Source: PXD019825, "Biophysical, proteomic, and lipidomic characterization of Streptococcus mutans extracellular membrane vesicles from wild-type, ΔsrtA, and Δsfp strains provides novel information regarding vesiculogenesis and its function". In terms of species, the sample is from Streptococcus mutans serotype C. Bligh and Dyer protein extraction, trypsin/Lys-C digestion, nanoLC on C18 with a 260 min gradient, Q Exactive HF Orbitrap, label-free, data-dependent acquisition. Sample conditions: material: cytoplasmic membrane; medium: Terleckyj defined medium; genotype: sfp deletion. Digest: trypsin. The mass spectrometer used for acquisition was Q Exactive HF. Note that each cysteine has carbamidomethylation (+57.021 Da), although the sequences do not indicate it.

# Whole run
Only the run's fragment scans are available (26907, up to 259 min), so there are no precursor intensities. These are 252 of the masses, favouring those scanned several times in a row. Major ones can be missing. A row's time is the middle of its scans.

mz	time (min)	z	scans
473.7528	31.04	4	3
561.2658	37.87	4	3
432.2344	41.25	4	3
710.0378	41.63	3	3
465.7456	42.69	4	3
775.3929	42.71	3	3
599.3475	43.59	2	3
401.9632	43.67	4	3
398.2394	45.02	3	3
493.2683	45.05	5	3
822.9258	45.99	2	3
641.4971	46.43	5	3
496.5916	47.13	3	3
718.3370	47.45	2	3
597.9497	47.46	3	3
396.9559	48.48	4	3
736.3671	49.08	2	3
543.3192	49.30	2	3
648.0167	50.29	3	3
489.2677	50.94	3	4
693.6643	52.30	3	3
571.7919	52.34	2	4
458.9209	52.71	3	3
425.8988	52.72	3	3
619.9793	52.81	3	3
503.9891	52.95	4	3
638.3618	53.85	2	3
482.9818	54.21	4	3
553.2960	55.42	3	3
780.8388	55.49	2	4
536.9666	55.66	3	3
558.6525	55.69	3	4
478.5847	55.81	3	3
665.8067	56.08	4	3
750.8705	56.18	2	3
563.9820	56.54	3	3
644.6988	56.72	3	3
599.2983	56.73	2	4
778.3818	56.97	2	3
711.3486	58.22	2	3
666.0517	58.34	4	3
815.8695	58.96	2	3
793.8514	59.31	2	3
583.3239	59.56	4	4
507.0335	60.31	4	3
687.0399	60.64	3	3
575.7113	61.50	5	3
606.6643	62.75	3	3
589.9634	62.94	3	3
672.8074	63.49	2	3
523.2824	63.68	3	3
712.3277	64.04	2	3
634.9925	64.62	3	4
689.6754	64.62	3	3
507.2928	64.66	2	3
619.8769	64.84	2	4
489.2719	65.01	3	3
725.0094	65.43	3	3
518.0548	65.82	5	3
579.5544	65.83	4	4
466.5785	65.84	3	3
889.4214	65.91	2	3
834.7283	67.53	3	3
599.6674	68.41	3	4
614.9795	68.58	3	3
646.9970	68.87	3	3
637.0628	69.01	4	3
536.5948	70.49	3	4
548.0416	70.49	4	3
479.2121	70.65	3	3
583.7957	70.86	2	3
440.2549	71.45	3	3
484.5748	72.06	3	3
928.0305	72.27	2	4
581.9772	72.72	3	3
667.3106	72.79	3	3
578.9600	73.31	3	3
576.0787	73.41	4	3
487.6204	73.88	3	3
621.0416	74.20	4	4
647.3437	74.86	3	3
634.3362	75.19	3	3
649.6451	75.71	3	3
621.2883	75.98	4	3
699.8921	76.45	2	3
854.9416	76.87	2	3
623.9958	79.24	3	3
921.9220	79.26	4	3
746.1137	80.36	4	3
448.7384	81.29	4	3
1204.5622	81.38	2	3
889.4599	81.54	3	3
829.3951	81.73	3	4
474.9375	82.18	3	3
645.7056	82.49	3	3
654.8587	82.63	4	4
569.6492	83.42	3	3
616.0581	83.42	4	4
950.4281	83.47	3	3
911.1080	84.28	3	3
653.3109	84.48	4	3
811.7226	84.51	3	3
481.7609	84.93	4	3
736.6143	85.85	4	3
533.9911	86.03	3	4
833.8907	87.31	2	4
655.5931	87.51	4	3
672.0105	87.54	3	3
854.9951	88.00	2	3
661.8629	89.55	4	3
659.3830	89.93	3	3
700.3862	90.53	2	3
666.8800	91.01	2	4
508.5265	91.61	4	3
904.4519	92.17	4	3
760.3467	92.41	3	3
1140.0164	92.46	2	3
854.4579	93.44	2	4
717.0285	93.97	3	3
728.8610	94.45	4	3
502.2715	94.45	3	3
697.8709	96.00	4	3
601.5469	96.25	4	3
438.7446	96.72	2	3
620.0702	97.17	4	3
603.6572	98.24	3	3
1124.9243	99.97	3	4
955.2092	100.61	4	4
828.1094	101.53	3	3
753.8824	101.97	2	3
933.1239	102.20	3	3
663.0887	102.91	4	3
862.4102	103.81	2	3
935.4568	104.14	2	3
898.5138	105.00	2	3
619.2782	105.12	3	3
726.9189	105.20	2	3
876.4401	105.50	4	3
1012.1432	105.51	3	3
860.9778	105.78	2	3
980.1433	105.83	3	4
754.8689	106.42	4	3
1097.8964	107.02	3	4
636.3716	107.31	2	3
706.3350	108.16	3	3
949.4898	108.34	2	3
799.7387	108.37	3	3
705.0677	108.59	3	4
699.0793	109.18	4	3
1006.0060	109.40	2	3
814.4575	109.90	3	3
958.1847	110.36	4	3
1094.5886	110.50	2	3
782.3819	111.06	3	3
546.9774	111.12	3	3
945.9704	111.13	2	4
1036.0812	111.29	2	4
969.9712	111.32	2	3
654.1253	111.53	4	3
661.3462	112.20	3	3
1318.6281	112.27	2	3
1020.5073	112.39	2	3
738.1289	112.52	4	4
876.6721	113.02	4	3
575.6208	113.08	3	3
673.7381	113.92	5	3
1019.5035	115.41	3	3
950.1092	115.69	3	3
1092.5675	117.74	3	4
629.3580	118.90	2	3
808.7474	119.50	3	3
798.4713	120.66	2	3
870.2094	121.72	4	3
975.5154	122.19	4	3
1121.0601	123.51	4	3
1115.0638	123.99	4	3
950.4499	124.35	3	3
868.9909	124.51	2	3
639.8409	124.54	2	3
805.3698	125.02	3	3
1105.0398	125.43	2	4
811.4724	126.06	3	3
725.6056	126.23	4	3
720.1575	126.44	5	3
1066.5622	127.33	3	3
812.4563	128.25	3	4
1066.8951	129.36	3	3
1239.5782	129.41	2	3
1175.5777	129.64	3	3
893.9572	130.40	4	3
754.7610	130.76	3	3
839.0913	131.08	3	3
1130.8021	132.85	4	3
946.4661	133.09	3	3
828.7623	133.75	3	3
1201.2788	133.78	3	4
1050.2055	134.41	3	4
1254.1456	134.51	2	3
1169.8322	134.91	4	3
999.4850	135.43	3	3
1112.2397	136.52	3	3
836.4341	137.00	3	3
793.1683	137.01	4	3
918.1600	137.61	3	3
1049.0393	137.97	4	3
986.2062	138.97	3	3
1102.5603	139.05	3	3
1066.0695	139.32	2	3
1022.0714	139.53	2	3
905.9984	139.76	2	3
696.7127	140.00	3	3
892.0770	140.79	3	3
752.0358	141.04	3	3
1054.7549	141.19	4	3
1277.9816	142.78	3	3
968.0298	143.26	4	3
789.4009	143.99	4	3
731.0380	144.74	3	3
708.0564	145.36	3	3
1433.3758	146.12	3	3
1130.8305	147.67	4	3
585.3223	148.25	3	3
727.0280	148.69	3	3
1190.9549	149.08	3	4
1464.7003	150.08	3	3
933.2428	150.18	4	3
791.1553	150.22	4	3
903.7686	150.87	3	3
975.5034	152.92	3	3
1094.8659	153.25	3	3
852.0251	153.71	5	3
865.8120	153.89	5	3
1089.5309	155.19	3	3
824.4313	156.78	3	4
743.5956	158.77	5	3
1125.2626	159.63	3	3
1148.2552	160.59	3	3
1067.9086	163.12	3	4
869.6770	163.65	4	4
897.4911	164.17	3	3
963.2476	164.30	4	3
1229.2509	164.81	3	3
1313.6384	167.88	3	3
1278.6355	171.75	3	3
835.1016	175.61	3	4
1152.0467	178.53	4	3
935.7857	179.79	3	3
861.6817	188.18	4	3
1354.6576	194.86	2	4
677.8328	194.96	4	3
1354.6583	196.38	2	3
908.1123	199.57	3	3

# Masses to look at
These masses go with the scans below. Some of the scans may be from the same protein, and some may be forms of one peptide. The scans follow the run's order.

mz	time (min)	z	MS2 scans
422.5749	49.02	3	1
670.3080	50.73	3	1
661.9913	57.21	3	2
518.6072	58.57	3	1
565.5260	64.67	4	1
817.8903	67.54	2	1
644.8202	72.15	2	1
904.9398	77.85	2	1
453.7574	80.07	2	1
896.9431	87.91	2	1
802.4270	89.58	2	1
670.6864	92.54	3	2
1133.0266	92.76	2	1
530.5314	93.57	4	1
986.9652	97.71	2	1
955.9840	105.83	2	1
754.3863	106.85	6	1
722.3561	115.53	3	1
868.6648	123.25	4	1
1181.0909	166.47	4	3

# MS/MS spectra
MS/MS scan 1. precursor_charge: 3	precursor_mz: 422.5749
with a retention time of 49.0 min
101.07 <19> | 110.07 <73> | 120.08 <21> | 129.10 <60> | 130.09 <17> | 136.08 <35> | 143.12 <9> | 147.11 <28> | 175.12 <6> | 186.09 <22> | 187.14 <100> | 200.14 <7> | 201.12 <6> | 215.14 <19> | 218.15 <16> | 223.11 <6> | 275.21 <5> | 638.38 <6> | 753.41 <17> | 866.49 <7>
Peak assignments: 129.10 -> y1-H2O; 130.09 -> y1-NH3; 136.08 -> Y immonium; 147.11 -> y1; 186.09 -> AN internal; 187.14 -> a2; 215.14 -> b2; 275.21 -> y2; 638.38 -> y5; 753.41 -> y6; 866.49 -> y7
Call: TLANLDSYIKK
How sure: secure
Also possible: none found
From: Extracellular solute-binding protein (IGS65_008825, A0AAX1K1Z1)

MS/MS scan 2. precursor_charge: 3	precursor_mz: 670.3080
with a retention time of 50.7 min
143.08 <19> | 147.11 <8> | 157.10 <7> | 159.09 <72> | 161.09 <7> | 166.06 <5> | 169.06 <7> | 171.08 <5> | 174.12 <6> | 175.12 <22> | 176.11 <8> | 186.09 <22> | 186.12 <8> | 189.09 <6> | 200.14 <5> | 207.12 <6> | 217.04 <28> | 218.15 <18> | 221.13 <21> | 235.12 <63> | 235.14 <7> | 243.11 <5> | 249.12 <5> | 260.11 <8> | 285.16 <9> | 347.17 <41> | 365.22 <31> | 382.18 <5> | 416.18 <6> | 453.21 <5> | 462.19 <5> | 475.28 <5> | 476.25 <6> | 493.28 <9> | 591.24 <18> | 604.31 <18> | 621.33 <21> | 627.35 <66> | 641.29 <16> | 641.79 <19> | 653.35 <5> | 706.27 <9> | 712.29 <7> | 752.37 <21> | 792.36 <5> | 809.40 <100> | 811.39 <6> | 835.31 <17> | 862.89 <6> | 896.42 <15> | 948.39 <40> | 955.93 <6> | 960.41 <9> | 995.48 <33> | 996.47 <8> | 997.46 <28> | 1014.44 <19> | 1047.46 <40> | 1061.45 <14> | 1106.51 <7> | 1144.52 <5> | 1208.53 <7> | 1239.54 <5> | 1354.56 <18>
Peak assignments: 147.11 -> y1; 157.10 -> b2; 159.09 -> W immonium; 200.14 -> y2-H2O; 218.15 -> y2; 243.11 -> NAG internal; 285.16 -> b3; 365.22 -> y3; 382.18 -> b4-NH3; 416.18 -> GKDD internal; 453.21 -> b5-NH3; 476.25 -> y4-NH3; 493.28 -> y4; 604.31 -> y5-NH3; 621.33 -> y5; 752.37 -> y6; 792.36 -> y7-NH3; 809.40 -> y7; 862.89 -> y15++; 995.48 -> y8; 1014.44 -> b10; 1106.51 -> y9-H2O; 1239.54 -> y10; 1354.56 -> y11
Call: VGQNAGKDDEWGMQQFAK
How sure: secure
Also possible: none found
From: diacetyl reductase [(S)-acetoin forming] (IGS65_001740, A0AAX1K4C2)

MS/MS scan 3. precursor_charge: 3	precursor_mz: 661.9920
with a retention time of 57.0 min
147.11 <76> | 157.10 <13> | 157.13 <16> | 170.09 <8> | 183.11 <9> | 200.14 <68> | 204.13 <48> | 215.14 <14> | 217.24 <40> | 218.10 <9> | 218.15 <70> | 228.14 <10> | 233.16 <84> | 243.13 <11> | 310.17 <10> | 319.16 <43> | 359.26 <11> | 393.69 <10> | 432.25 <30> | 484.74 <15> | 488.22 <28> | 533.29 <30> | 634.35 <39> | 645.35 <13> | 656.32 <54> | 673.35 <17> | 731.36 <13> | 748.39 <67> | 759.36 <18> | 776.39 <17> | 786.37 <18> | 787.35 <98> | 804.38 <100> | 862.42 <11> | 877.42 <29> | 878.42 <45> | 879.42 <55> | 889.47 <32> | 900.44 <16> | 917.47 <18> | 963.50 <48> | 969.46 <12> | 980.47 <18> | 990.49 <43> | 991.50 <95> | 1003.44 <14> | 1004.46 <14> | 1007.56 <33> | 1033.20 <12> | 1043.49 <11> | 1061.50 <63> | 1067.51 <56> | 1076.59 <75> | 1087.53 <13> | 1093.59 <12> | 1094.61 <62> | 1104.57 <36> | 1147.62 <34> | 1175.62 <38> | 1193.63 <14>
Peak assignments: 147.11 -> y1; 204.13 -> y2; 215.14 -> TL internal; 319.16 -> y3; 393.69 -> b7-H2O++; 432.25 -> y4; 488.22 -> b4-NH3; 533.29 -> y5; 634.35 -> y6; 645.35 -> a6; 656.32 -> y12++; 673.35 -> b6; 731.36 -> y7-NH3; 748.39 -> y7; 776.39 -> a7; 786.37 -> b7-H2O; 787.35 -> b7-NH3; 804.38 -> b7; 889.47 -> a8; 900.44 -> b8-NH3; 917.47 -> b8; 980.47 -> y9; 1067.51 -> y10; 1087.53 -> b10-H2O
Call: QGYRPAMISTMNTTLDGK
How sure: secure
Also possible: none found
From: UDP-N-acetylmuramoyl-L-alanyl-D-glutamate--L-lysine ligase (murE, Q8DST2)

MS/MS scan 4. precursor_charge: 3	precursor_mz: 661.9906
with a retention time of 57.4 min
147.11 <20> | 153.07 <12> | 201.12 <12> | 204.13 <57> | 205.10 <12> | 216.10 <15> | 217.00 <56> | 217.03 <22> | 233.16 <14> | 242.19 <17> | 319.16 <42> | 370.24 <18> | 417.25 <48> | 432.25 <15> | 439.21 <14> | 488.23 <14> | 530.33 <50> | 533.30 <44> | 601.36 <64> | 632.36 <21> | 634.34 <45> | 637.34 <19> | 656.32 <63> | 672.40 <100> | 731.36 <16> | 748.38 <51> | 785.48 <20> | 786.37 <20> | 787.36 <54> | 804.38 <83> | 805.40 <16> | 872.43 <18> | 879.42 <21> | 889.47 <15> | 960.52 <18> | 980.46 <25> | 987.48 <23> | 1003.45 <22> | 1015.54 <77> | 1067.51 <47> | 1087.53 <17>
Same precursor as scan 3 and at about the same time. The peaks in common include scan 3's y3, y4, y5, y6, y7, y9, y10 and y12++.
Peak assignments: 147.11 -> y1; 201.12 -> IS internal; 204.13 -> y2; 216.10 -> NT internal; 319.16 -> y3; 432.25 -> y4; 488.23 -> b4-NH3; 533.30 -> y5; 634.34 -> y6; 656.32 -> y12++; 731.36 -> y7-NH3; 748.38 -> y7; 786.37 -> b7-H2O; 787.36 -> b7-NH3; 804.38 -> b7; 879.42 -> y8; 980.46 -> y9; 987.48 -> b9-NH3; 1067.51 -> y10; 1087.53 -> b10-H2O
Call: QGYRPAMISTMNTTLDGK
How sure: secure
Also possible: none found
From: UDP-N-acetylmuramoyl-L-alanyl-D-glutamate--L-lysine ligase (murE, Q8DST2)

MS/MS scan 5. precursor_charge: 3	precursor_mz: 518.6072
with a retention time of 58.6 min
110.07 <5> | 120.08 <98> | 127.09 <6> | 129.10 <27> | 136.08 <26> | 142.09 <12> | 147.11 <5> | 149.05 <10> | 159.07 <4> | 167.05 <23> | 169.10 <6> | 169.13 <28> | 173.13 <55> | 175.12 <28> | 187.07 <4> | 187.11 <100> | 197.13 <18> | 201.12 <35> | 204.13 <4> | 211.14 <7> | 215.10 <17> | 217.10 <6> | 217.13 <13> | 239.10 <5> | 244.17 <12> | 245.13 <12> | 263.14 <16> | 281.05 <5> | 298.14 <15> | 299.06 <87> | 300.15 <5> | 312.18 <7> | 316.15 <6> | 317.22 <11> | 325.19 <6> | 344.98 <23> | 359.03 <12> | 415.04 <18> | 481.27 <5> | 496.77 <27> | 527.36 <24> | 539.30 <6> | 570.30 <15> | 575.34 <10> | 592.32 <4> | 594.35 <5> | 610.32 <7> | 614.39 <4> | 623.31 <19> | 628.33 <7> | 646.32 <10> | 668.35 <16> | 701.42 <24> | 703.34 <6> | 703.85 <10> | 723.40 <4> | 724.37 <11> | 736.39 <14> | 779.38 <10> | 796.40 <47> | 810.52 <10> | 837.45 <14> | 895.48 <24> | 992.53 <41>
Peak assignments: 110.07 -> H immonium; 120.08 -> F immonium; 169.13 -> PV-CO internal; 173.13 -> VT-CO internal; 175.12 -> y1; 187.11 -> a2; 197.13 -> PV internal; 201.12 -> VT internal; 215.10 -> b2; 217.13 -> FP-CO internal; 245.13 -> FP internal; 298.14 -> b3-H2O; 312.18 -> y2; 316.15 -> b3; 325.19 -> PVQ internal; 496.77 -> y8++; 539.30 -> y4; 570.30 -> y9++; 668.35 -> y5; 779.38 -> y6-NH3; 796.40 -> y6; 895.48 -> y7; 992.53 -> y8
Call: DVTVFPVQENIHR
How sure: secure
Also possible: none found
From: N5-carboxyaminoimidazole ribonucleotide synthase (purK, Q8DWJ4)
Another precursor seems to contribute: EIKQEIISSPLIGK, charge 3, m/z 518.97; its peaks: 147.11 -> y1; 204.13 -> y2; 317.22 -> y3; 527.36 -> y5; 614.39 -> y6; 628.33 -> b5; 701.42 -> y7

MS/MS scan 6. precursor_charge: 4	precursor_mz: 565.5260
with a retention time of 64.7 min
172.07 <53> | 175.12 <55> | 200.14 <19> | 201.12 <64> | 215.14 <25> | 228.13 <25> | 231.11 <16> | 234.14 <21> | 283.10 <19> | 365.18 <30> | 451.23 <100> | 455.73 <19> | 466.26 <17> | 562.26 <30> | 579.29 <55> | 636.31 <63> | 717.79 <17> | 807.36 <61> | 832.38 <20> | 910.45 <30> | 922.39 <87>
Peak assignments: 175.12 -> y1; 201.12 -> a2; 451.23 -> y3; 562.26 -> y4-NH3; 579.29 -> y4; 636.31 -> y5; 832.38 -> b15-NH3++
Call: DLKPSLFYHSAYNSGQFER
How sure: uncertain
Also possible: none found
From: Extracellular solute-binding protein (IGS65_008825, A0AAX1K1Z1), if the peptide is right

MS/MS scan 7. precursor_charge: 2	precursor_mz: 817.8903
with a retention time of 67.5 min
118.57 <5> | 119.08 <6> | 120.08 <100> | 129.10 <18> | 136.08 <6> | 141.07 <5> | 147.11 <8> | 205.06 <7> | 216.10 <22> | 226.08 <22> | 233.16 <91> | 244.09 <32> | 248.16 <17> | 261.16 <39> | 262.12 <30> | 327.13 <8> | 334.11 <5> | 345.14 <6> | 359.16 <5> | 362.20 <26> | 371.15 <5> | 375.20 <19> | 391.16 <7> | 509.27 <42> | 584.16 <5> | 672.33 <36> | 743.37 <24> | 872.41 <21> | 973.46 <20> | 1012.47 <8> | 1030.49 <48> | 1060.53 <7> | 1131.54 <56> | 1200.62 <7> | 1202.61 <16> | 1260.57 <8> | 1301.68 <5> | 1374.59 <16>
Peak assignments: 120.08 -> F immonium; 129.10 -> y1-H2O; 136.08 -> Y immonium; 147.11 -> y1; 216.10 -> NT internal; 226.08 -> NE-H2O internal; 233.16 -> a2; 244.09 -> NE internal; 248.16 -> y2; 261.16 -> b2; 262.12 -> FN internal; 327.13 -> NET-H2O internal; 345.14 -> NET internal; 359.16 -> GTEA internal; 362.20 -> y3; 375.20 -> b3; 391.16 -> FNE internal; 509.27 -> y4; 672.33 -> y5; 743.37 -> y6; 872.41 -> y7; 973.46 -> y8; 1012.47 -> y9-H2O; 1030.49 -> y9; 1131.54 -> y10; 1260.57 -> y11; 1374.59 -> y12
Call: LFNETGTEAYFNTK
How sure: secure
Also possible: none found
From: Extracellular solute-binding protein (IGS65_008825, A0AAX1K1Z1)

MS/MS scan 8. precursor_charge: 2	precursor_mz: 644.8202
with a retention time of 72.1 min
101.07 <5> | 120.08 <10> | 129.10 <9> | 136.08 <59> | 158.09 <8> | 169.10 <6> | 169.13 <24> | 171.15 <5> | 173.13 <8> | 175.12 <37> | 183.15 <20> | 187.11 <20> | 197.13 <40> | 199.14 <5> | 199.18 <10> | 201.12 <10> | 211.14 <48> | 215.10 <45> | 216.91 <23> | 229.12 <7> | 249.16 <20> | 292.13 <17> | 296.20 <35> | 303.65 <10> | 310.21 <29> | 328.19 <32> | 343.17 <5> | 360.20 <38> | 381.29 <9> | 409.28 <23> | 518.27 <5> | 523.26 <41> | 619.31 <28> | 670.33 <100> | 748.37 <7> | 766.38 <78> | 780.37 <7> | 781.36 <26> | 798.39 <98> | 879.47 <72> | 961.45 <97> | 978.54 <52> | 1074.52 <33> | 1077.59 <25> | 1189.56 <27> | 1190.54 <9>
Peak assignments: 101.07 -> Q immonium; 120.08 -> F immonium; 136.08 -> Y immonium; 158.09 -> y1-NH3; 175.12 -> y1; 187.11 -> a2; 201.12 -> DL-CO internal; 215.10 -> b2; 229.12 -> DL internal; 292.13 -> YQ internal; 328.19 -> b3; 343.17 -> y3-NH3; 360.20 -> y3; 523.26 -> y4; 619.31 -> b5; 670.33 -> y5; 748.37 -> b6-H2O; 766.38 -> b6; 781.36 -> y6-NH3; 798.39 -> y6; 961.45 -> y7; 1074.52 -> y8; 1189.56 -> y9
Call: VDLYQFYGQR
How sure: secure
Also possible: none found
From: THUMP domain-containing protein (SMU_472, Q8DVL0)

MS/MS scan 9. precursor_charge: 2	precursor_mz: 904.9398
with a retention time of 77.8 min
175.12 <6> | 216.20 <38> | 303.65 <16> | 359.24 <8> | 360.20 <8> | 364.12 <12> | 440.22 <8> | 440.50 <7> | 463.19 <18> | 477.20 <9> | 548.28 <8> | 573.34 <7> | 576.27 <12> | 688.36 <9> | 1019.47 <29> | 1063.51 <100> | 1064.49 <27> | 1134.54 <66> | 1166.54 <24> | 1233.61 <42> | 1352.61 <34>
Peak assignments: 175.12 -> y1; 359.24 -> y3; 360.20 -> M[+15.9949]IV internal; 364.12 -> SEM[+15.9949] internal; 463.19 -> b4; 477.20 -> SEM[+15.9949]I internal; 548.28 -> a5; 573.34 -> y5; 576.27 -> b5; 688.36 -> y6; 1063.51 -> y9; 1134.54 -> y10; 1233.61 -> y11
Call: VSEM[+15.9949]IVAPYDDVDALR
How sure: secure
Also possible: none found
From: N5-carboxyaminoimidazole ribonucleotide synthase (purK, Q8DWJ4)

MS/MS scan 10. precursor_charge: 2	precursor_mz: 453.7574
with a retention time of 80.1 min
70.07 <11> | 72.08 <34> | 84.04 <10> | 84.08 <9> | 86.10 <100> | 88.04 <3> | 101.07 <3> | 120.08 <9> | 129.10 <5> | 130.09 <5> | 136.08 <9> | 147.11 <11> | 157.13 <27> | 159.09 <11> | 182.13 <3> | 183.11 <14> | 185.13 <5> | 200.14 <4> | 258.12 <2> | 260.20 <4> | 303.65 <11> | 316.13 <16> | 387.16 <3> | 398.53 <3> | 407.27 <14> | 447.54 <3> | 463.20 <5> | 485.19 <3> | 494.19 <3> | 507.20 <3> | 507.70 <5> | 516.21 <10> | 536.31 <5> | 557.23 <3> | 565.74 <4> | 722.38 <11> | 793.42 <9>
Peak assignments: 84.04 -> E-H2O immonium; 84.08 -> K-NH3 immonium; 86.10 -> L/I immonium; 120.08 -> F immonium; 129.10 -> y1-H2O; 130.09 -> y1-NH3; 147.11 -> y1; 157.13 -> a2; 159.09 -> W immonium; 185.13 -> b2; 258.12 -> AW internal; 260.20 -> y2; 316.13 -> WE internal; 387.16 -> AWE internal; 407.27 -> y3; 463.20 -> WEF internal; 536.31 -> y4; 722.38 -> y5; 793.42 -> y6
Call: LAWEFLK
How sure: secure
Also possible: none found
From: Extracellular solute-binding protein (IGS65_008825, A0AAX1K1Z1)

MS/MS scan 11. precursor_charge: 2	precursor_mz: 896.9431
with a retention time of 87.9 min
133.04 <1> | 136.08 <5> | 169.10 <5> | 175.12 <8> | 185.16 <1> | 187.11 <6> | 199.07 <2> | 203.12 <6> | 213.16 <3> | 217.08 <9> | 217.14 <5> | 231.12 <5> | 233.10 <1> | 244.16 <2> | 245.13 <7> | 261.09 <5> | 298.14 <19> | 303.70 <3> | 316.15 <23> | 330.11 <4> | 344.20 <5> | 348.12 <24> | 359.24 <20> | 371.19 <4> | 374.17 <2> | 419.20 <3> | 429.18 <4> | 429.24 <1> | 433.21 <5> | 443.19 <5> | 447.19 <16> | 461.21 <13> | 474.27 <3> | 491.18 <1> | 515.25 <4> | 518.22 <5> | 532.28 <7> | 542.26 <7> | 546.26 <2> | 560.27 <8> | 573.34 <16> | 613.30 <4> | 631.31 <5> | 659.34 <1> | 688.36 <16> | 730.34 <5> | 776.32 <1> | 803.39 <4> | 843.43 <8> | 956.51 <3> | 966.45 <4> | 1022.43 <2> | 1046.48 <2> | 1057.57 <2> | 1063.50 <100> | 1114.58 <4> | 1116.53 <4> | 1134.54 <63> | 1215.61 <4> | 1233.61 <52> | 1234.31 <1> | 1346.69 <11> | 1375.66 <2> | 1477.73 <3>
Relative to scan 9, this peptide measures about 15.99 Da lighter. Recurring here: scan 9's y1, y3, y5, y6, y9, y10 and y11. Shifted by that mass: that scan's b4 to 447.19, b5 to 560.27.
Peak assignments: 136.08 -> Y immonium; 169.10 -> b2-H2O; 175.12 -> y1; 185.16 -> IV-CO internal; 187.11 -> b2; 199.07 -> SE-H2O internal; 213.16 -> IV internal; 217.08 -> SE internal; 217.14 -> MI-CO internal; 233.10 -> EM-CO internal; 245.13 -> MI internal; 261.09 -> EM internal; 298.14 -> b3-H2O; 316.15 -> b3; 330.11 -> SEM-H2O internal; 344.20 -> MIV internal; 348.12 -> SEM internal; 359.24 -> y3; 374.17 -> EMI internal; 419.20 -> a4; 429.18 -> b4-H2O; 447.19 -> b4; 461.21 -> SEMI internal; 474.27 -> y4; 491.18 -> PYDD internal; 532.28 -> a5; 542.26 -> b5-H2O; 560.27 -> b5; 573.34 -> y5; 659.34 -> b6; 688.36 -> y6; 803.39 -> y7; 966.45 -> y8; 1046.48 -> y9-NH3; 1063.50 -> y9; 1116.53 -> y10-H2O; 1134.54 -> y10; 1233.61 -> y11; 1346.69 -> y12; 1477.73 -> y13
Call: VSEMIVAPYDDVDALR
How sure: secure
Also possible: none found
From: N5-carboxyaminoimidazole ribonucleotide synthase (purK, Q8DWJ4)

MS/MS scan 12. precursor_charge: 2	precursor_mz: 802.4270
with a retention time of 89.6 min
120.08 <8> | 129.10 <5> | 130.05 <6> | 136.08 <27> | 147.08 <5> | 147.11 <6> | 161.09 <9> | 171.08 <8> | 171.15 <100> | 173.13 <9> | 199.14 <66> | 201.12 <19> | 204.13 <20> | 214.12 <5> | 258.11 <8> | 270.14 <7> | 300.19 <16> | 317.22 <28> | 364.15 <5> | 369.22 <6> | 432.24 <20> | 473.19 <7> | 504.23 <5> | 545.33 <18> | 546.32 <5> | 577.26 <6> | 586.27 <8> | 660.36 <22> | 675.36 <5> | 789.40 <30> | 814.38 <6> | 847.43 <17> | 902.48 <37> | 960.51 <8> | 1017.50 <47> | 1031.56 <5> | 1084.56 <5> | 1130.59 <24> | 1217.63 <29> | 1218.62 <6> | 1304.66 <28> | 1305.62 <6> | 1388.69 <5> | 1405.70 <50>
Peak assignments: 129.10 -> y1-H2O; 147.11 -> y1; 171.15 -> a2; 173.13 -> VT-CO internal; 199.14 -> b2; 201.12 -> VT internal; 204.13 -> y2; 300.19 -> b3; 317.22 -> y3; 369.22 -> b4-H2O; 432.24 -> y4; 473.19 -> DLED internal; 545.33 -> y5; 660.36 -> y6; 789.40 -> y7; 902.48 -> y8; 1017.50 -> y9; 1130.59 -> y10; 1217.63 -> y11; 1304.66 -> y12; 1388.69 -> y13-NH3; 1405.70 -> y13
Call: VVTSSLDLEDLDLGK
How sure: secure
Also possible: none found
From: N5-carboxyaminoimidazole ribonucleotide synthase (purK, Q8DWJ4)

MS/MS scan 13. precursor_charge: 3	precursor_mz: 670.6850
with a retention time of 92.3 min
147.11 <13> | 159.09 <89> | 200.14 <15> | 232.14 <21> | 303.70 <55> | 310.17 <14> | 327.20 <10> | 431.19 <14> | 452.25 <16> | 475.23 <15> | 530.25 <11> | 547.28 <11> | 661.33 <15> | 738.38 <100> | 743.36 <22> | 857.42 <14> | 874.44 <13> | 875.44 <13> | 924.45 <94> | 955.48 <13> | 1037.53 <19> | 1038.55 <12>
Peak assignments: 147.11 -> y1; 159.09 -> W immonium; 200.14 -> a2; 310.17 -> y2; 327.20 -> GGVI internal; 431.19 -> b4-NH3; 452.25 -> y4; 530.25 -> b5-NH3; 547.28 -> b5; 661.33 -> b6; 738.38 -> y7; 743.36 -> b7-NH3; 857.42 -> b9-NH3; 874.44 -> b9; 924.45 -> y8; 955.48 -> b10-H2O; 1037.53 -> y9
Call: QVYGVNVGGVIWGTQAAYK
How sure: secure
Also possible: none found
From: diacetyl reductase [(S)-acetoin forming] (IGS65_001740, A0AAX1K4C2)

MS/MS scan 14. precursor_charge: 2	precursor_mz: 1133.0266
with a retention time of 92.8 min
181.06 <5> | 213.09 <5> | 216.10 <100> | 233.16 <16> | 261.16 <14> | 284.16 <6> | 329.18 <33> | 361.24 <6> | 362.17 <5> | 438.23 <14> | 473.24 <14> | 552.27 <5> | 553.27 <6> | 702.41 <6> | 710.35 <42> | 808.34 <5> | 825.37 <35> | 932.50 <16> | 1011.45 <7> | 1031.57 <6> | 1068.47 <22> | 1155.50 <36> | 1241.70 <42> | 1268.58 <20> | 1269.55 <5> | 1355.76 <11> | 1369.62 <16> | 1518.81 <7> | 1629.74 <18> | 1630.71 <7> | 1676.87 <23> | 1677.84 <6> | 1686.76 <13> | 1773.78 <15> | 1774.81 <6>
Peak assignments: nothing assigned
Call: unidentified
Part of the spectrum fits: FIETVGTYNPLVTENQVTLK, charge 2, m/z 1133.60; its peaks: 261.16 -> b2; 361.24 -> y3; 702.41 -> y6; 932.50 -> y8; 1031.57 -> y9; 1241.70 -> y11; 1355.76 -> y12; 1518.81 -> y13

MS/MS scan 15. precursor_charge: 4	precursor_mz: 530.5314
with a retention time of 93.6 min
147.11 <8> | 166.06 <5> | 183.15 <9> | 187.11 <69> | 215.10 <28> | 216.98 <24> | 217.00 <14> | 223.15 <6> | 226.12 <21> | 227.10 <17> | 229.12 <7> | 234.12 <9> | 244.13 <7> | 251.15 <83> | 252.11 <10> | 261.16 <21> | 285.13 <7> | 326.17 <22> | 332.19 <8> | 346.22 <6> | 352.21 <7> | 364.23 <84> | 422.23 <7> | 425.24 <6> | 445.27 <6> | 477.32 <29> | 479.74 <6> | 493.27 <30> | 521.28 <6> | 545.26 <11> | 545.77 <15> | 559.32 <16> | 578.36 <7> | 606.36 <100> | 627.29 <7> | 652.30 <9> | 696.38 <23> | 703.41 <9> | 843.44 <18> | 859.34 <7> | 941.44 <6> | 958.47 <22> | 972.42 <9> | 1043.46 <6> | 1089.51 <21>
Peak assignments: 147.11 -> y1; 187.11 -> DV-CO internal; 215.10 -> DV internal; 223.15 -> a2; 227.10 -> EP internal; 229.12 -> LD internal; 244.13 -> y2-NH3; 251.15 -> b2; 252.11 -> HN internal; 261.16 -> y2; 285.13 -> FH internal; 326.17 -> PLD internal; 332.19 -> y3; 346.22 -> b3-H2O; 352.21 -> b6++; 364.23 -> b3; 422.23 -> y7++; 425.24 -> PLDV internal; 445.27 -> y4; 477.32 -> b4; 479.74 -> y8++; 493.27 -> HLIE internal; 545.26 -> y9++; 559.32 -> y5; 578.36 -> a5; 606.36 -> b5; 652.30 -> y11++; 696.38 -> y6; 703.41 -> b6; 843.44 -> y7; 941.44 -> y8-NH3; 958.47 -> y8; 1089.51 -> y9
Call: IHLIEPLDVMDFHNLANK
How sure: secure
Also possible: none found
From: UDP-N-acetylglucosamine 2-epimerase (non-hydrolyzing) (wecB, A0AAX1K319)

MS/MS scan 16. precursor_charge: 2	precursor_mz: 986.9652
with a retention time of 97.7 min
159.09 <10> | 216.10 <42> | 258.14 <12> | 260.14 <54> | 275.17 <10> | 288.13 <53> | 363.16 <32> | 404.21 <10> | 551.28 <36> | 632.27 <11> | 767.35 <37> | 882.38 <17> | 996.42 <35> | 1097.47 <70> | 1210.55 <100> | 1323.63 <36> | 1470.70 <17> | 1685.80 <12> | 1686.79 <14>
Peak assignments: 159.09 -> W immonium; 216.10 -> SQ internal; 258.14 -> y2-NH3; 260.14 -> a2; 275.17 -> y2; 288.13 -> b2; 363.16 -> SQF internal; 404.21 -> y3; 551.28 -> y4; 632.27 -> b5-H2O; 767.35 -> y6; 882.38 -> y7; 996.42 -> y8; 1097.47 -> y9; 1210.55 -> y10; 1323.63 -> y11; 1470.70 -> y12; 1685.80 -> y14; 1686.79 -> y14 13C
Call: TWSQFILTNDTDFEQK
How sure: secure
Also possible: none found
From: THUMP domain-containing protein (SMU_472, Q8DVL0)

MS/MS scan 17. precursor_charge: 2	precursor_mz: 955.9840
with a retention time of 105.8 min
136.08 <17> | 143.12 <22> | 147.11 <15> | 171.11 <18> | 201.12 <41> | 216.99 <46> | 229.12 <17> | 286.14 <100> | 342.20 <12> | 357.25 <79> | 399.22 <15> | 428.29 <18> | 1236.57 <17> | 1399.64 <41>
Peak assignments: 136.08 -> Y immonium; 143.12 -> a2; 147.11 -> y1; 171.11 -> b2; 201.12 -> DI-CO internal; 229.12 -> DI internal; 286.14 -> b3; 342.20 -> DIL internal; 357.25 -> y3; 399.22 -> b4; 428.29 -> y4; 1236.57 -> y11; 1399.64 -> y12
Call: AVDILYNEMGETFAPLK
How sure: secure
Also possible: none found
From: THUMP domain-containing protein (SMU_472, Q8DVL0)

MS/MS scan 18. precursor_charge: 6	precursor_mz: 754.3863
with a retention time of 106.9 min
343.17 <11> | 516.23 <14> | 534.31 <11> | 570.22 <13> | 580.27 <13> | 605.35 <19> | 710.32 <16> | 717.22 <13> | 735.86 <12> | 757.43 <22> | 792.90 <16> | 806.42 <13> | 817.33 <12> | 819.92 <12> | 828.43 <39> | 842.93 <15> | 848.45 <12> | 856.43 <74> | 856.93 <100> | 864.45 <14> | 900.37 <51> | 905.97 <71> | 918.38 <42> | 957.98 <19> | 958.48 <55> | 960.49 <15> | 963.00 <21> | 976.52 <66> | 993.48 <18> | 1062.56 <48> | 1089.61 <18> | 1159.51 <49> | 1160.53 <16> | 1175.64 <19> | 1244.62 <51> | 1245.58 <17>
Peak assignments: 343.17 -> b3; 534.31 -> y4; 570.22 -> PNNED internal; 605.35 -> y5; 710.32 -> b6; 735.86 -> b13++; 757.43 -> y13++; 806.42 -> y14-NH3++; 856.43 -> b15++; 856.93 -> b15++ 13C; 905.97 -> b16++; 993.48 -> y17++; 1062.56 -> y9; 1175.64 -> y10; 1244.62 -> b11
Call: RADFGYVINAHPELQVILTADDPNNEDPQLISQEIAHHIK
How sure: probable
Also possible: none found
From: UDP-N-acetylmuramoyl-L-alanyl-D-glutamate--L-lysine ligase (murE, Q8DST2)

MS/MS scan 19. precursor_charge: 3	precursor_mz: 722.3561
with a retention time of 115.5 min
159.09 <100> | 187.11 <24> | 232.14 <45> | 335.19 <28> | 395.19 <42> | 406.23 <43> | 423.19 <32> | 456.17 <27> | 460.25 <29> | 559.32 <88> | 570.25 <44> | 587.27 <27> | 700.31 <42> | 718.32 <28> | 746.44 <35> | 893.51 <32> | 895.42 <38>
Peak assignments: 335.19 -> y3; 406.23 -> y4; 423.19 -> b4-NH3; 456.17 -> PEND internal; 570.25 -> b5-NH3; 700.31 -> b6-H2O; 718.32 -> b6; 746.44 -> y7; 893.51 -> y8
Call: QPDVFMVPENDFNLLASTK
How sure: probable
Also possible: none found
From: Extracellular solute-binding protein (IGS65_008825, A0AAX1K1Z1)

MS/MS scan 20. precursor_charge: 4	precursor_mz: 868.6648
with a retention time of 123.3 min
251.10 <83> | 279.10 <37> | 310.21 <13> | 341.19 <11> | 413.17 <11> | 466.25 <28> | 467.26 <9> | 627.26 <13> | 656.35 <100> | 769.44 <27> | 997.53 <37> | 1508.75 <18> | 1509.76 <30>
Peak assignments: 251.10 -> a2; 279.10 -> b2; 310.21 -> PVI internal; 341.19 -> y3; 413.17 -> PEGE internal; 627.26 -> PEGEVD internal; 656.35 -> y6; 769.44 -> y7; 997.53 -> y9; 1508.75 -> y14; 1509.76 -> y14 13C
Call: DYFFNSEDTEKFPVIMPEGEVDIIPFAHGK
How sure: uncertain
Also possible: none found
From: FAD-binding oxidoreductase (IGS65_001360, A0AAX1K337), if the peptide is right

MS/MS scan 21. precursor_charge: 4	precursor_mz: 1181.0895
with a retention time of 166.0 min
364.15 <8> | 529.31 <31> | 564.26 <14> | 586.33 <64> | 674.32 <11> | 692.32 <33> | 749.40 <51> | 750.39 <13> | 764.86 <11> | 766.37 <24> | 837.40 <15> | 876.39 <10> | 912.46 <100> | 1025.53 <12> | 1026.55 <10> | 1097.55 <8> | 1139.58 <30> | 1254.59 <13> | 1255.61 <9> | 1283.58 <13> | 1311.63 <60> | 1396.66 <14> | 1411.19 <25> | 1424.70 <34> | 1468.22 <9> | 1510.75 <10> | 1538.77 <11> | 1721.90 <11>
Peak assignments: nothing assigned
Call: not identified

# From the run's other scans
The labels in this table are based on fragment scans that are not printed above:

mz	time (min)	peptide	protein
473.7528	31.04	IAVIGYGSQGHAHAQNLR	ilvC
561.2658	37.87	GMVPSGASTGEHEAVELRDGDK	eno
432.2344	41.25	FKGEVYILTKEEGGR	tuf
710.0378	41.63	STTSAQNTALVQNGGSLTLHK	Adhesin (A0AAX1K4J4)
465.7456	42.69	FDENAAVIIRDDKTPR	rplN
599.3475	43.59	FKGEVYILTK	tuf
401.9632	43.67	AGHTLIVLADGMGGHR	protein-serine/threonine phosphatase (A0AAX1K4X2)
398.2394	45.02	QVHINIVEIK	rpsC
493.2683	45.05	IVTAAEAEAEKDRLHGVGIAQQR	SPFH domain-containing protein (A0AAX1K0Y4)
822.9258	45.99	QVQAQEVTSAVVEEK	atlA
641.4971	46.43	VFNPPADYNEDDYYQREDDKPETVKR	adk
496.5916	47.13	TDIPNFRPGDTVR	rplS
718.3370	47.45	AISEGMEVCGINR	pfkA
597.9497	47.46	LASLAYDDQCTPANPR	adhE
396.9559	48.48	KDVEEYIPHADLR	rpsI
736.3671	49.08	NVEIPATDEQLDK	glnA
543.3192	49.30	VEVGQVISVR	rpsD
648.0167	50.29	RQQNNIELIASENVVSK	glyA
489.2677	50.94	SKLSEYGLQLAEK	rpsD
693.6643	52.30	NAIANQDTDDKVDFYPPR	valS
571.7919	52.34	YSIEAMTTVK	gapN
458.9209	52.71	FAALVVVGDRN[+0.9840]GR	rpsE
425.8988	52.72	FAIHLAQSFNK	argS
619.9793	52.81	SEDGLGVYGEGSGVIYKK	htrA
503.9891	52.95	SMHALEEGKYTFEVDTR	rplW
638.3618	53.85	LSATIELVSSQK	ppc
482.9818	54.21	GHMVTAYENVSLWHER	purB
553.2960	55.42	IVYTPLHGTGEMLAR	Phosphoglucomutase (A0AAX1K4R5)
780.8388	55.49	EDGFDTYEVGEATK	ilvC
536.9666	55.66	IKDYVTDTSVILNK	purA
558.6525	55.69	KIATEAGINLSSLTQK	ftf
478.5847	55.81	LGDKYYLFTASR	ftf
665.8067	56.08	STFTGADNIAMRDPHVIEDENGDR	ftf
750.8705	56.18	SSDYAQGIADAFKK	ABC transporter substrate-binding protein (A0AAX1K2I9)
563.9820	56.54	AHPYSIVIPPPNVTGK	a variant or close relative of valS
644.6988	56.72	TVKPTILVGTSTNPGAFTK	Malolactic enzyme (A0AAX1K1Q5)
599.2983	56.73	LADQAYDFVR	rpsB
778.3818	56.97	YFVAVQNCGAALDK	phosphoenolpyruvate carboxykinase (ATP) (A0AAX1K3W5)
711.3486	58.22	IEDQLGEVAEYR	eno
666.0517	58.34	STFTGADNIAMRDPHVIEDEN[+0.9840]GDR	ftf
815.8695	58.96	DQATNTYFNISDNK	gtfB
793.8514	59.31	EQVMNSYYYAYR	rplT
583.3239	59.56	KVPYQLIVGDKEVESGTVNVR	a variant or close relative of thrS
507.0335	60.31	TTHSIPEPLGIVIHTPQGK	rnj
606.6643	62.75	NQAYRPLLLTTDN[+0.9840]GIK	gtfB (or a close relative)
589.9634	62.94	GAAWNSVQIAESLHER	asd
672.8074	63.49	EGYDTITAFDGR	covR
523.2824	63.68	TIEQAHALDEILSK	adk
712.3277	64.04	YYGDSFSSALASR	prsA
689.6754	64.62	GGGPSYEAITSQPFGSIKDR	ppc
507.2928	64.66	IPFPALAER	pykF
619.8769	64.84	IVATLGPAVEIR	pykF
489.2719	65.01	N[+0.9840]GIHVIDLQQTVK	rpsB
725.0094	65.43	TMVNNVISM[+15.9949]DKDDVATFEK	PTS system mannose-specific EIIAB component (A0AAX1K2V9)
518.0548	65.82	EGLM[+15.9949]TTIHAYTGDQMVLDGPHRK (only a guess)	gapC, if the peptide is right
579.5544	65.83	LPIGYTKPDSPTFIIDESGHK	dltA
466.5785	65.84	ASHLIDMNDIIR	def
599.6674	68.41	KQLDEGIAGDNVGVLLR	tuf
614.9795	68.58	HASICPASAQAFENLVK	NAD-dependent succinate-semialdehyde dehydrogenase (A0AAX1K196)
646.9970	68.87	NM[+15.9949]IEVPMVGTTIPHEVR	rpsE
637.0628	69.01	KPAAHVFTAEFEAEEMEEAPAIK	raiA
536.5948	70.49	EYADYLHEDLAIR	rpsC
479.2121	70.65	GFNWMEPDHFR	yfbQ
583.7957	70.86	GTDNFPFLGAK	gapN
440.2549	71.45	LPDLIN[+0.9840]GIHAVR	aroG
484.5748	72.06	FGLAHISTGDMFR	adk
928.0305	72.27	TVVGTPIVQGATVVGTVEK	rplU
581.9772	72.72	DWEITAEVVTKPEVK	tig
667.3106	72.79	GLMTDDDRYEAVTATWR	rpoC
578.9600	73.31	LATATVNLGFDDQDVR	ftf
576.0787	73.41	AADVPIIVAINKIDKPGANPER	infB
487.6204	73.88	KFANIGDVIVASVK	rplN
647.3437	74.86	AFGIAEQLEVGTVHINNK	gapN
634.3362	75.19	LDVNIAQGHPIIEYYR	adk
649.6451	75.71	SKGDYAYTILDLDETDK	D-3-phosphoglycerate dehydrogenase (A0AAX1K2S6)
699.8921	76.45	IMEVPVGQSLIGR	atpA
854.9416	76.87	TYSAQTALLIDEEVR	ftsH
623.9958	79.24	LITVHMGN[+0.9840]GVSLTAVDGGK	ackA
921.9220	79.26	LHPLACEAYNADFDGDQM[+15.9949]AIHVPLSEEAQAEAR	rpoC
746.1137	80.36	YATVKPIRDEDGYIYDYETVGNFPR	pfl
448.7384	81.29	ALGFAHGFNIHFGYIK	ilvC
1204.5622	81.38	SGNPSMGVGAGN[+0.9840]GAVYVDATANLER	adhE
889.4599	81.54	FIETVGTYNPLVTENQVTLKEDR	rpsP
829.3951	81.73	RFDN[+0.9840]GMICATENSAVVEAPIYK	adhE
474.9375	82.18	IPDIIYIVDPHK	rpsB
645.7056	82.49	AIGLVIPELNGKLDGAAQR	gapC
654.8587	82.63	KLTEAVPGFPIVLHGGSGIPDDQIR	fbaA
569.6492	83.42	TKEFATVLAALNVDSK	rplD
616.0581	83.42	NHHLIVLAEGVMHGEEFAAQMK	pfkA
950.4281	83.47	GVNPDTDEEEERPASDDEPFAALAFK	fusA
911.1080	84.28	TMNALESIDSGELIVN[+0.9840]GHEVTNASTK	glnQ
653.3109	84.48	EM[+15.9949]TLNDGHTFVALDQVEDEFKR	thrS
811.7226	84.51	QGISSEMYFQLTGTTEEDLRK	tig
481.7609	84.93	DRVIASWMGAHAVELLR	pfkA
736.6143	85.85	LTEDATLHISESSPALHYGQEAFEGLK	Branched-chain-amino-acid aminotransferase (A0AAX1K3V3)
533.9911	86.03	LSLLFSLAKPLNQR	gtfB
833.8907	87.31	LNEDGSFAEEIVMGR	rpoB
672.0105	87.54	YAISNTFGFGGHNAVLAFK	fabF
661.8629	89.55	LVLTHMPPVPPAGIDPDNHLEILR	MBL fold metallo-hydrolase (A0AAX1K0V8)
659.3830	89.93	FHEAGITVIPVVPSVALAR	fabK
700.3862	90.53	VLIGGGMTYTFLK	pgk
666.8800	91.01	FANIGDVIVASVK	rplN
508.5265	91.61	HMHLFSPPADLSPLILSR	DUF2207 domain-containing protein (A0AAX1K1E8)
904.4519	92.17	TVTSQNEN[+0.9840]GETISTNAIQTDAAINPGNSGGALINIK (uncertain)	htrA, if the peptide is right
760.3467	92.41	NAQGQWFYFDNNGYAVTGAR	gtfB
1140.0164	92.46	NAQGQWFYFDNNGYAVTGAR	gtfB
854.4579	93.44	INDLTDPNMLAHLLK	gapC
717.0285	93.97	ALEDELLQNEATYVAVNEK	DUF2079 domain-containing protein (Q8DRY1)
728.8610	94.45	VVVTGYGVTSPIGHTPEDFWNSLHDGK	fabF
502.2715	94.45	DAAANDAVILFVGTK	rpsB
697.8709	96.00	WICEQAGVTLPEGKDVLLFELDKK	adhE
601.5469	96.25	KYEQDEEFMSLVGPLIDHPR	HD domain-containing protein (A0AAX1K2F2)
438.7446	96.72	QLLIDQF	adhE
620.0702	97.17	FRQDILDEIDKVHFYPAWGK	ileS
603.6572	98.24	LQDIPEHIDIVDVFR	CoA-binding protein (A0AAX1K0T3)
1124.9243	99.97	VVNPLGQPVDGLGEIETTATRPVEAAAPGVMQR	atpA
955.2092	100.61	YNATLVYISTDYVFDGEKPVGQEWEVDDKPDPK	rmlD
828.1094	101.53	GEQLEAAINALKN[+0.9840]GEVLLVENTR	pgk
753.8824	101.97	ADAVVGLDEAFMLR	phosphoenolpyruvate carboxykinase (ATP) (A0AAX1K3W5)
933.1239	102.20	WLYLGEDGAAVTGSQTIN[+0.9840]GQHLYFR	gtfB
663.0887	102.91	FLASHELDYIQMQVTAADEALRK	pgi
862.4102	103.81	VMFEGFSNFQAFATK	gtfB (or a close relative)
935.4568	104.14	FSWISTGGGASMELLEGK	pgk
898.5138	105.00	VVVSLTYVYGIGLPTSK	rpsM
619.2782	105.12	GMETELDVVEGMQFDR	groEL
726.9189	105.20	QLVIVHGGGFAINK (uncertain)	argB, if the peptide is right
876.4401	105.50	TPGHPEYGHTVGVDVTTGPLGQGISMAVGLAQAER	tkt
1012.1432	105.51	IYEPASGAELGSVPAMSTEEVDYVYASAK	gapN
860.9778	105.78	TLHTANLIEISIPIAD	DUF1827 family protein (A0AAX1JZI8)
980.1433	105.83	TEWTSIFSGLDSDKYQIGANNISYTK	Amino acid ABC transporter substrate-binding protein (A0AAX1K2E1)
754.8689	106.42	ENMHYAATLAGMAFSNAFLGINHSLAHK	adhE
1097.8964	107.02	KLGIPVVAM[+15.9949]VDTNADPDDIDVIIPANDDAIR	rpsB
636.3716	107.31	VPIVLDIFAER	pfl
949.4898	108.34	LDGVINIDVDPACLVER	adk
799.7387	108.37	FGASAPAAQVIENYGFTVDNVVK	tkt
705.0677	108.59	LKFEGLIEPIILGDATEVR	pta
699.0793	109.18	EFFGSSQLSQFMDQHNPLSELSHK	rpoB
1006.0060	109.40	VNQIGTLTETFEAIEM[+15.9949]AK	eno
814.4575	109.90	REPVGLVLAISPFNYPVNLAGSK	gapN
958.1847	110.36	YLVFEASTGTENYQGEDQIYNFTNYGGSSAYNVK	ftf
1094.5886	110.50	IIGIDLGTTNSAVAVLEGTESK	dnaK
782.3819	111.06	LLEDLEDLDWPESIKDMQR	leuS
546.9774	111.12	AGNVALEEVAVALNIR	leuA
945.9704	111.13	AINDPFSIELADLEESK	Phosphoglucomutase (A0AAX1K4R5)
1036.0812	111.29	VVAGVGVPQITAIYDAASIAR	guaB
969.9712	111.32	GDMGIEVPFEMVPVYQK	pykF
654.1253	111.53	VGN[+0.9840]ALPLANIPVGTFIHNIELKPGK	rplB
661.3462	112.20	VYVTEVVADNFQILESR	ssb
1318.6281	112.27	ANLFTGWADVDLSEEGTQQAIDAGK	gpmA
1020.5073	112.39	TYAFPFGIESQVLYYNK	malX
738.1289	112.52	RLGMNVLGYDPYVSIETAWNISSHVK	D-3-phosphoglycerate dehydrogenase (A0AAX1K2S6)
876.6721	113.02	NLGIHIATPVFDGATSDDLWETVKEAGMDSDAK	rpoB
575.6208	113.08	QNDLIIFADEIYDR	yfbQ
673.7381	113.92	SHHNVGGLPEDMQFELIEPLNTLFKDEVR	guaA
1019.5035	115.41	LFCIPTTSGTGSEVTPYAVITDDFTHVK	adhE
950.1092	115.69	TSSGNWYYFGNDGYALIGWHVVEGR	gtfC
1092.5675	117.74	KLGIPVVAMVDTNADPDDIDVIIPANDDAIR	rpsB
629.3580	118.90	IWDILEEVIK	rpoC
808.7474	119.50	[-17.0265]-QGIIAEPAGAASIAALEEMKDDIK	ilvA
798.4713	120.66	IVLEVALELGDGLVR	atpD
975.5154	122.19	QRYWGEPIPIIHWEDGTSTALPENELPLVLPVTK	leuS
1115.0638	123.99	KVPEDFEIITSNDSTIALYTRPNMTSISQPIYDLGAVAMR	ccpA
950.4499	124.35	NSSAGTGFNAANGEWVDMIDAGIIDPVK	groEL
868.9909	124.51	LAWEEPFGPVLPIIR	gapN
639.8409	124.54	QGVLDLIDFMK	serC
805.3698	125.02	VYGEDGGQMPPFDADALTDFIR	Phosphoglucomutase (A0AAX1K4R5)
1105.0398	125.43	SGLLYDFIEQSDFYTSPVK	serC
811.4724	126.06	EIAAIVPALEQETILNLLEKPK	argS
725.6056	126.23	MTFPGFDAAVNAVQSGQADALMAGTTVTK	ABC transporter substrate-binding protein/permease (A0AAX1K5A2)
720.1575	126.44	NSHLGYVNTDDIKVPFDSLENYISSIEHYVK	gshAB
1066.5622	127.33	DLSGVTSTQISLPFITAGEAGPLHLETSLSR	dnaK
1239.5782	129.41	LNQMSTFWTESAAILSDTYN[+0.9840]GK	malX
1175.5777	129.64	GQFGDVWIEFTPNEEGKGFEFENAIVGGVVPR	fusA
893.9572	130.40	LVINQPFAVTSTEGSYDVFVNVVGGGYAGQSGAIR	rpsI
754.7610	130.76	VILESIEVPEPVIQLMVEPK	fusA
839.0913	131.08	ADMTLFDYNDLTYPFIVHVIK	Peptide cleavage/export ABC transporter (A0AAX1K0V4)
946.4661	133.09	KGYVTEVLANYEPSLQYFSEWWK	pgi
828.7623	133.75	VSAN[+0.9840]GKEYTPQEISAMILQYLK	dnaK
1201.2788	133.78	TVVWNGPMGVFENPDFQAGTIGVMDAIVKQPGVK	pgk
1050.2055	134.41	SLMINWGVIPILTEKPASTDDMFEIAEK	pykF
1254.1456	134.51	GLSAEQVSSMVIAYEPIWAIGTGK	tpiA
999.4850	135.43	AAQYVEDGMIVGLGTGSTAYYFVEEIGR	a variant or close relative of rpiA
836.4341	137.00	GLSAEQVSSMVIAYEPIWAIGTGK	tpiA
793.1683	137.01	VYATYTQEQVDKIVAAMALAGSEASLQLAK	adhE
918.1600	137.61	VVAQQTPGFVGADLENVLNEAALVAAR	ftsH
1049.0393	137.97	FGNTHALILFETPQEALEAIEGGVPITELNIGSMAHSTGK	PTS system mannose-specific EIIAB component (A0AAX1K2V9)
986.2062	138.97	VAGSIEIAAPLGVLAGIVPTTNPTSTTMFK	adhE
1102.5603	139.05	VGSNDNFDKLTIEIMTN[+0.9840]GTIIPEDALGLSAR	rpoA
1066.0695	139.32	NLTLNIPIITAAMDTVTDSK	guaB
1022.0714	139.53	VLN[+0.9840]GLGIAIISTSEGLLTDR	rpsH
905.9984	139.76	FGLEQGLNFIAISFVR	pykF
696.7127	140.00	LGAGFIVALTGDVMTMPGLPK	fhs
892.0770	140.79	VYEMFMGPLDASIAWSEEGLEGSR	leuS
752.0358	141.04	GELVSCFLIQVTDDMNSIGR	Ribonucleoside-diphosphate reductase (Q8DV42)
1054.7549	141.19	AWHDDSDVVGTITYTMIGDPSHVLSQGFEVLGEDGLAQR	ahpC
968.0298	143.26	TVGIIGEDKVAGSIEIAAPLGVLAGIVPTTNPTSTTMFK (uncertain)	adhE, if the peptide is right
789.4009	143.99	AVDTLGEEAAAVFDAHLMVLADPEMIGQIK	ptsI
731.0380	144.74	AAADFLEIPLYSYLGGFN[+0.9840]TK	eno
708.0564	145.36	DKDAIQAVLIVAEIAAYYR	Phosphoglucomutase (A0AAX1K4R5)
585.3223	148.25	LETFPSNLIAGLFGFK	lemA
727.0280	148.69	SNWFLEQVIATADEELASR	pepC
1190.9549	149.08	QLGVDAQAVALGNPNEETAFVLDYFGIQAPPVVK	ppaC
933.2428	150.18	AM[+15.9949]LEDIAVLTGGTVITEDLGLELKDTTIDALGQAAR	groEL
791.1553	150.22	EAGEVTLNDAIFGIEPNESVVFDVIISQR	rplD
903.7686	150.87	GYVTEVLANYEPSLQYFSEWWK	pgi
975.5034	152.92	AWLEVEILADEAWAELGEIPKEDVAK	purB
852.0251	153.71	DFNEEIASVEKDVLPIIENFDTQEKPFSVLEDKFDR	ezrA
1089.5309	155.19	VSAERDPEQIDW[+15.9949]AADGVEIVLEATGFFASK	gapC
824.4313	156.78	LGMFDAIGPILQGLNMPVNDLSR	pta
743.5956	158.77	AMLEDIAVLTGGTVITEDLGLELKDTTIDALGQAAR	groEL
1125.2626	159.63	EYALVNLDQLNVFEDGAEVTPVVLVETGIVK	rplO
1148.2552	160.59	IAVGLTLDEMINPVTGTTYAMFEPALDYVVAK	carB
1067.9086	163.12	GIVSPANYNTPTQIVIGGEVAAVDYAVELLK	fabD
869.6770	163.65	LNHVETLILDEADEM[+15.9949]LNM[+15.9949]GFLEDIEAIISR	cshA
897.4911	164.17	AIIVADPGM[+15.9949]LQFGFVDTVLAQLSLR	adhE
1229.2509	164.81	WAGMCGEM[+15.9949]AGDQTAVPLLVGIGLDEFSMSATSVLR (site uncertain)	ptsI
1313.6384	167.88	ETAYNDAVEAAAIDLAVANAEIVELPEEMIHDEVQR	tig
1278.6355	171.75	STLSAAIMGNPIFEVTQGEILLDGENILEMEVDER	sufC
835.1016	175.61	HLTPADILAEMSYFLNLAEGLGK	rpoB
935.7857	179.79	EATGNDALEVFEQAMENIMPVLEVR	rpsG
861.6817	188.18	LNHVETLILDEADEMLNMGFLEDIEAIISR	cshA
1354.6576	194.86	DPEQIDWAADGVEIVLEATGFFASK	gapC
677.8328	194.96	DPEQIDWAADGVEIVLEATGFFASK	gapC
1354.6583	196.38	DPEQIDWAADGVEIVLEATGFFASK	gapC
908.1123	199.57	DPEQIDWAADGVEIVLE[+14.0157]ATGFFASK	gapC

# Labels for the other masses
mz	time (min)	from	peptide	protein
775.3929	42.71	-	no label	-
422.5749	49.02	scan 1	TLANLDSYIKK	Extracellular solute-binding protein (A0AAX1K1Z1)
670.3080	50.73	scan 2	VGQNAGKDDEWGMQQFAK	diacetyl reductase [(S)-acetoin forming] (A0AAX1K4C2)
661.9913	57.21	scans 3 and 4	QGYRPAMISTMNTTLDGK	murE
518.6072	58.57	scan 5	DVTVFPVQENIHR	purK
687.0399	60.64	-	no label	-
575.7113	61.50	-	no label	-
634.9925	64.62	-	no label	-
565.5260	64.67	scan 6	DLKPSLFYHSAYNSGQFER (uncertain)	Extracellular solute-binding protein (A0AAX1K1Z1), if the peptide is right
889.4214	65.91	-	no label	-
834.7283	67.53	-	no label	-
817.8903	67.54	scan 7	LFNETGTEAYFNTK	Extracellular solute-binding protein (A0AAX1K1Z1)
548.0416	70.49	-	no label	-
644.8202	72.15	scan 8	VDLYQFYGQR	THUMP domain-containing protein (Q8DVL0)
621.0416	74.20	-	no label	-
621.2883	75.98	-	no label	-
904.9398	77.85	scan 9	VSEM[+15.9949]IVAPYDDVDALR	purK
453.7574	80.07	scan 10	LAWEFLK	Extracellular solute-binding protein (A0AAX1K1Z1)
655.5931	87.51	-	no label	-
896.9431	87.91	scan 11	VSEMIVAPYDDVDALR	purK
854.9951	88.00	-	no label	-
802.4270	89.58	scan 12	VVTSSLDLEDLDLGK	purK
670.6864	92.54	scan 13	QVYGVNVGGVIWGTQAAYK	diacetyl reductase [(S)-acetoin forming] (A0AAX1K4C2)
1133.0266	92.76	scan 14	no label	-
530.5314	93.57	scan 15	IHLIEPLDVMDFHNLANK	wecB
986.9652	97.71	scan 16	TWSQFILTNDTDFEQK	THUMP domain-containing protein (Q8DVL0)
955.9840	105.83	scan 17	AVDILYNEMGETFAPLK	THUMP domain-containing protein (Q8DVL0)
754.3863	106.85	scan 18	RADFGYVINAHPELQVILTADDPNNEDPQLISQEIAHHIK	murE
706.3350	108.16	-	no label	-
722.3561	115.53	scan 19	QPDVFMVPENDFNLLASTK	Extracellular solute-binding protein (A0AAX1K1Z1)
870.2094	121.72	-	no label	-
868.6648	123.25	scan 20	DYFFNSEDTEKFPVIMPEGEVDIIPFAHGK (uncertain)	FAD-binding oxidoreductase (A0AAX1K337), if the peptide is right
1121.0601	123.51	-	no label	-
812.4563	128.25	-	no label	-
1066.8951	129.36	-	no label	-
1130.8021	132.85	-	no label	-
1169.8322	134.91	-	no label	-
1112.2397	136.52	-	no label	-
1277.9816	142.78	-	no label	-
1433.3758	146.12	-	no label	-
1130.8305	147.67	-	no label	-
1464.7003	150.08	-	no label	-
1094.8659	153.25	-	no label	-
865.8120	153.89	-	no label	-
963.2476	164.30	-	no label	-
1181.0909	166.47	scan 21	no label	-
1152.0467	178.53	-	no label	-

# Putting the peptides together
- Scans 1, 7, 10 and 19: 4 peptides of Extracellular solute-binding protein (IGS65_008825, A0AAX1K1Z1). These scans cover residues 98-127, 222-235 and 327-333 of its 435 residues. Scan 6 may belong here too.
- Scans 2 and 13: 2 peptides of diacetyl reductase [(S)-acetoin forming] (IGS65_001740, A0AAX1K4C2). These scans cover residues 103-121 and 195-212 of its 254 residues.
- Scans 3, 4 and 18: 2 peptides of UDP-N-acetylmuramoyl-L-alanyl-D-glutamate--L-lysine ligase (murE, Q8DST2). These scans cover residues 137-154 and 386-425 of its 483 residues.
- Scans 5, 9, 11 and 12: 3 peptides of N5-carboxyaminoimidazole ribonucleotide synthase (purK, Q8DWJ4). These scans cover residues 44-59, 122-136 and 195-207 of its 363 residues.
- Scans 8, 16 and 17: 3 peptides of THUMP domain-containing protein (SMU_472, Q8DVL0). These scans cover residues 319-351 and 369-378 of its 384 residues.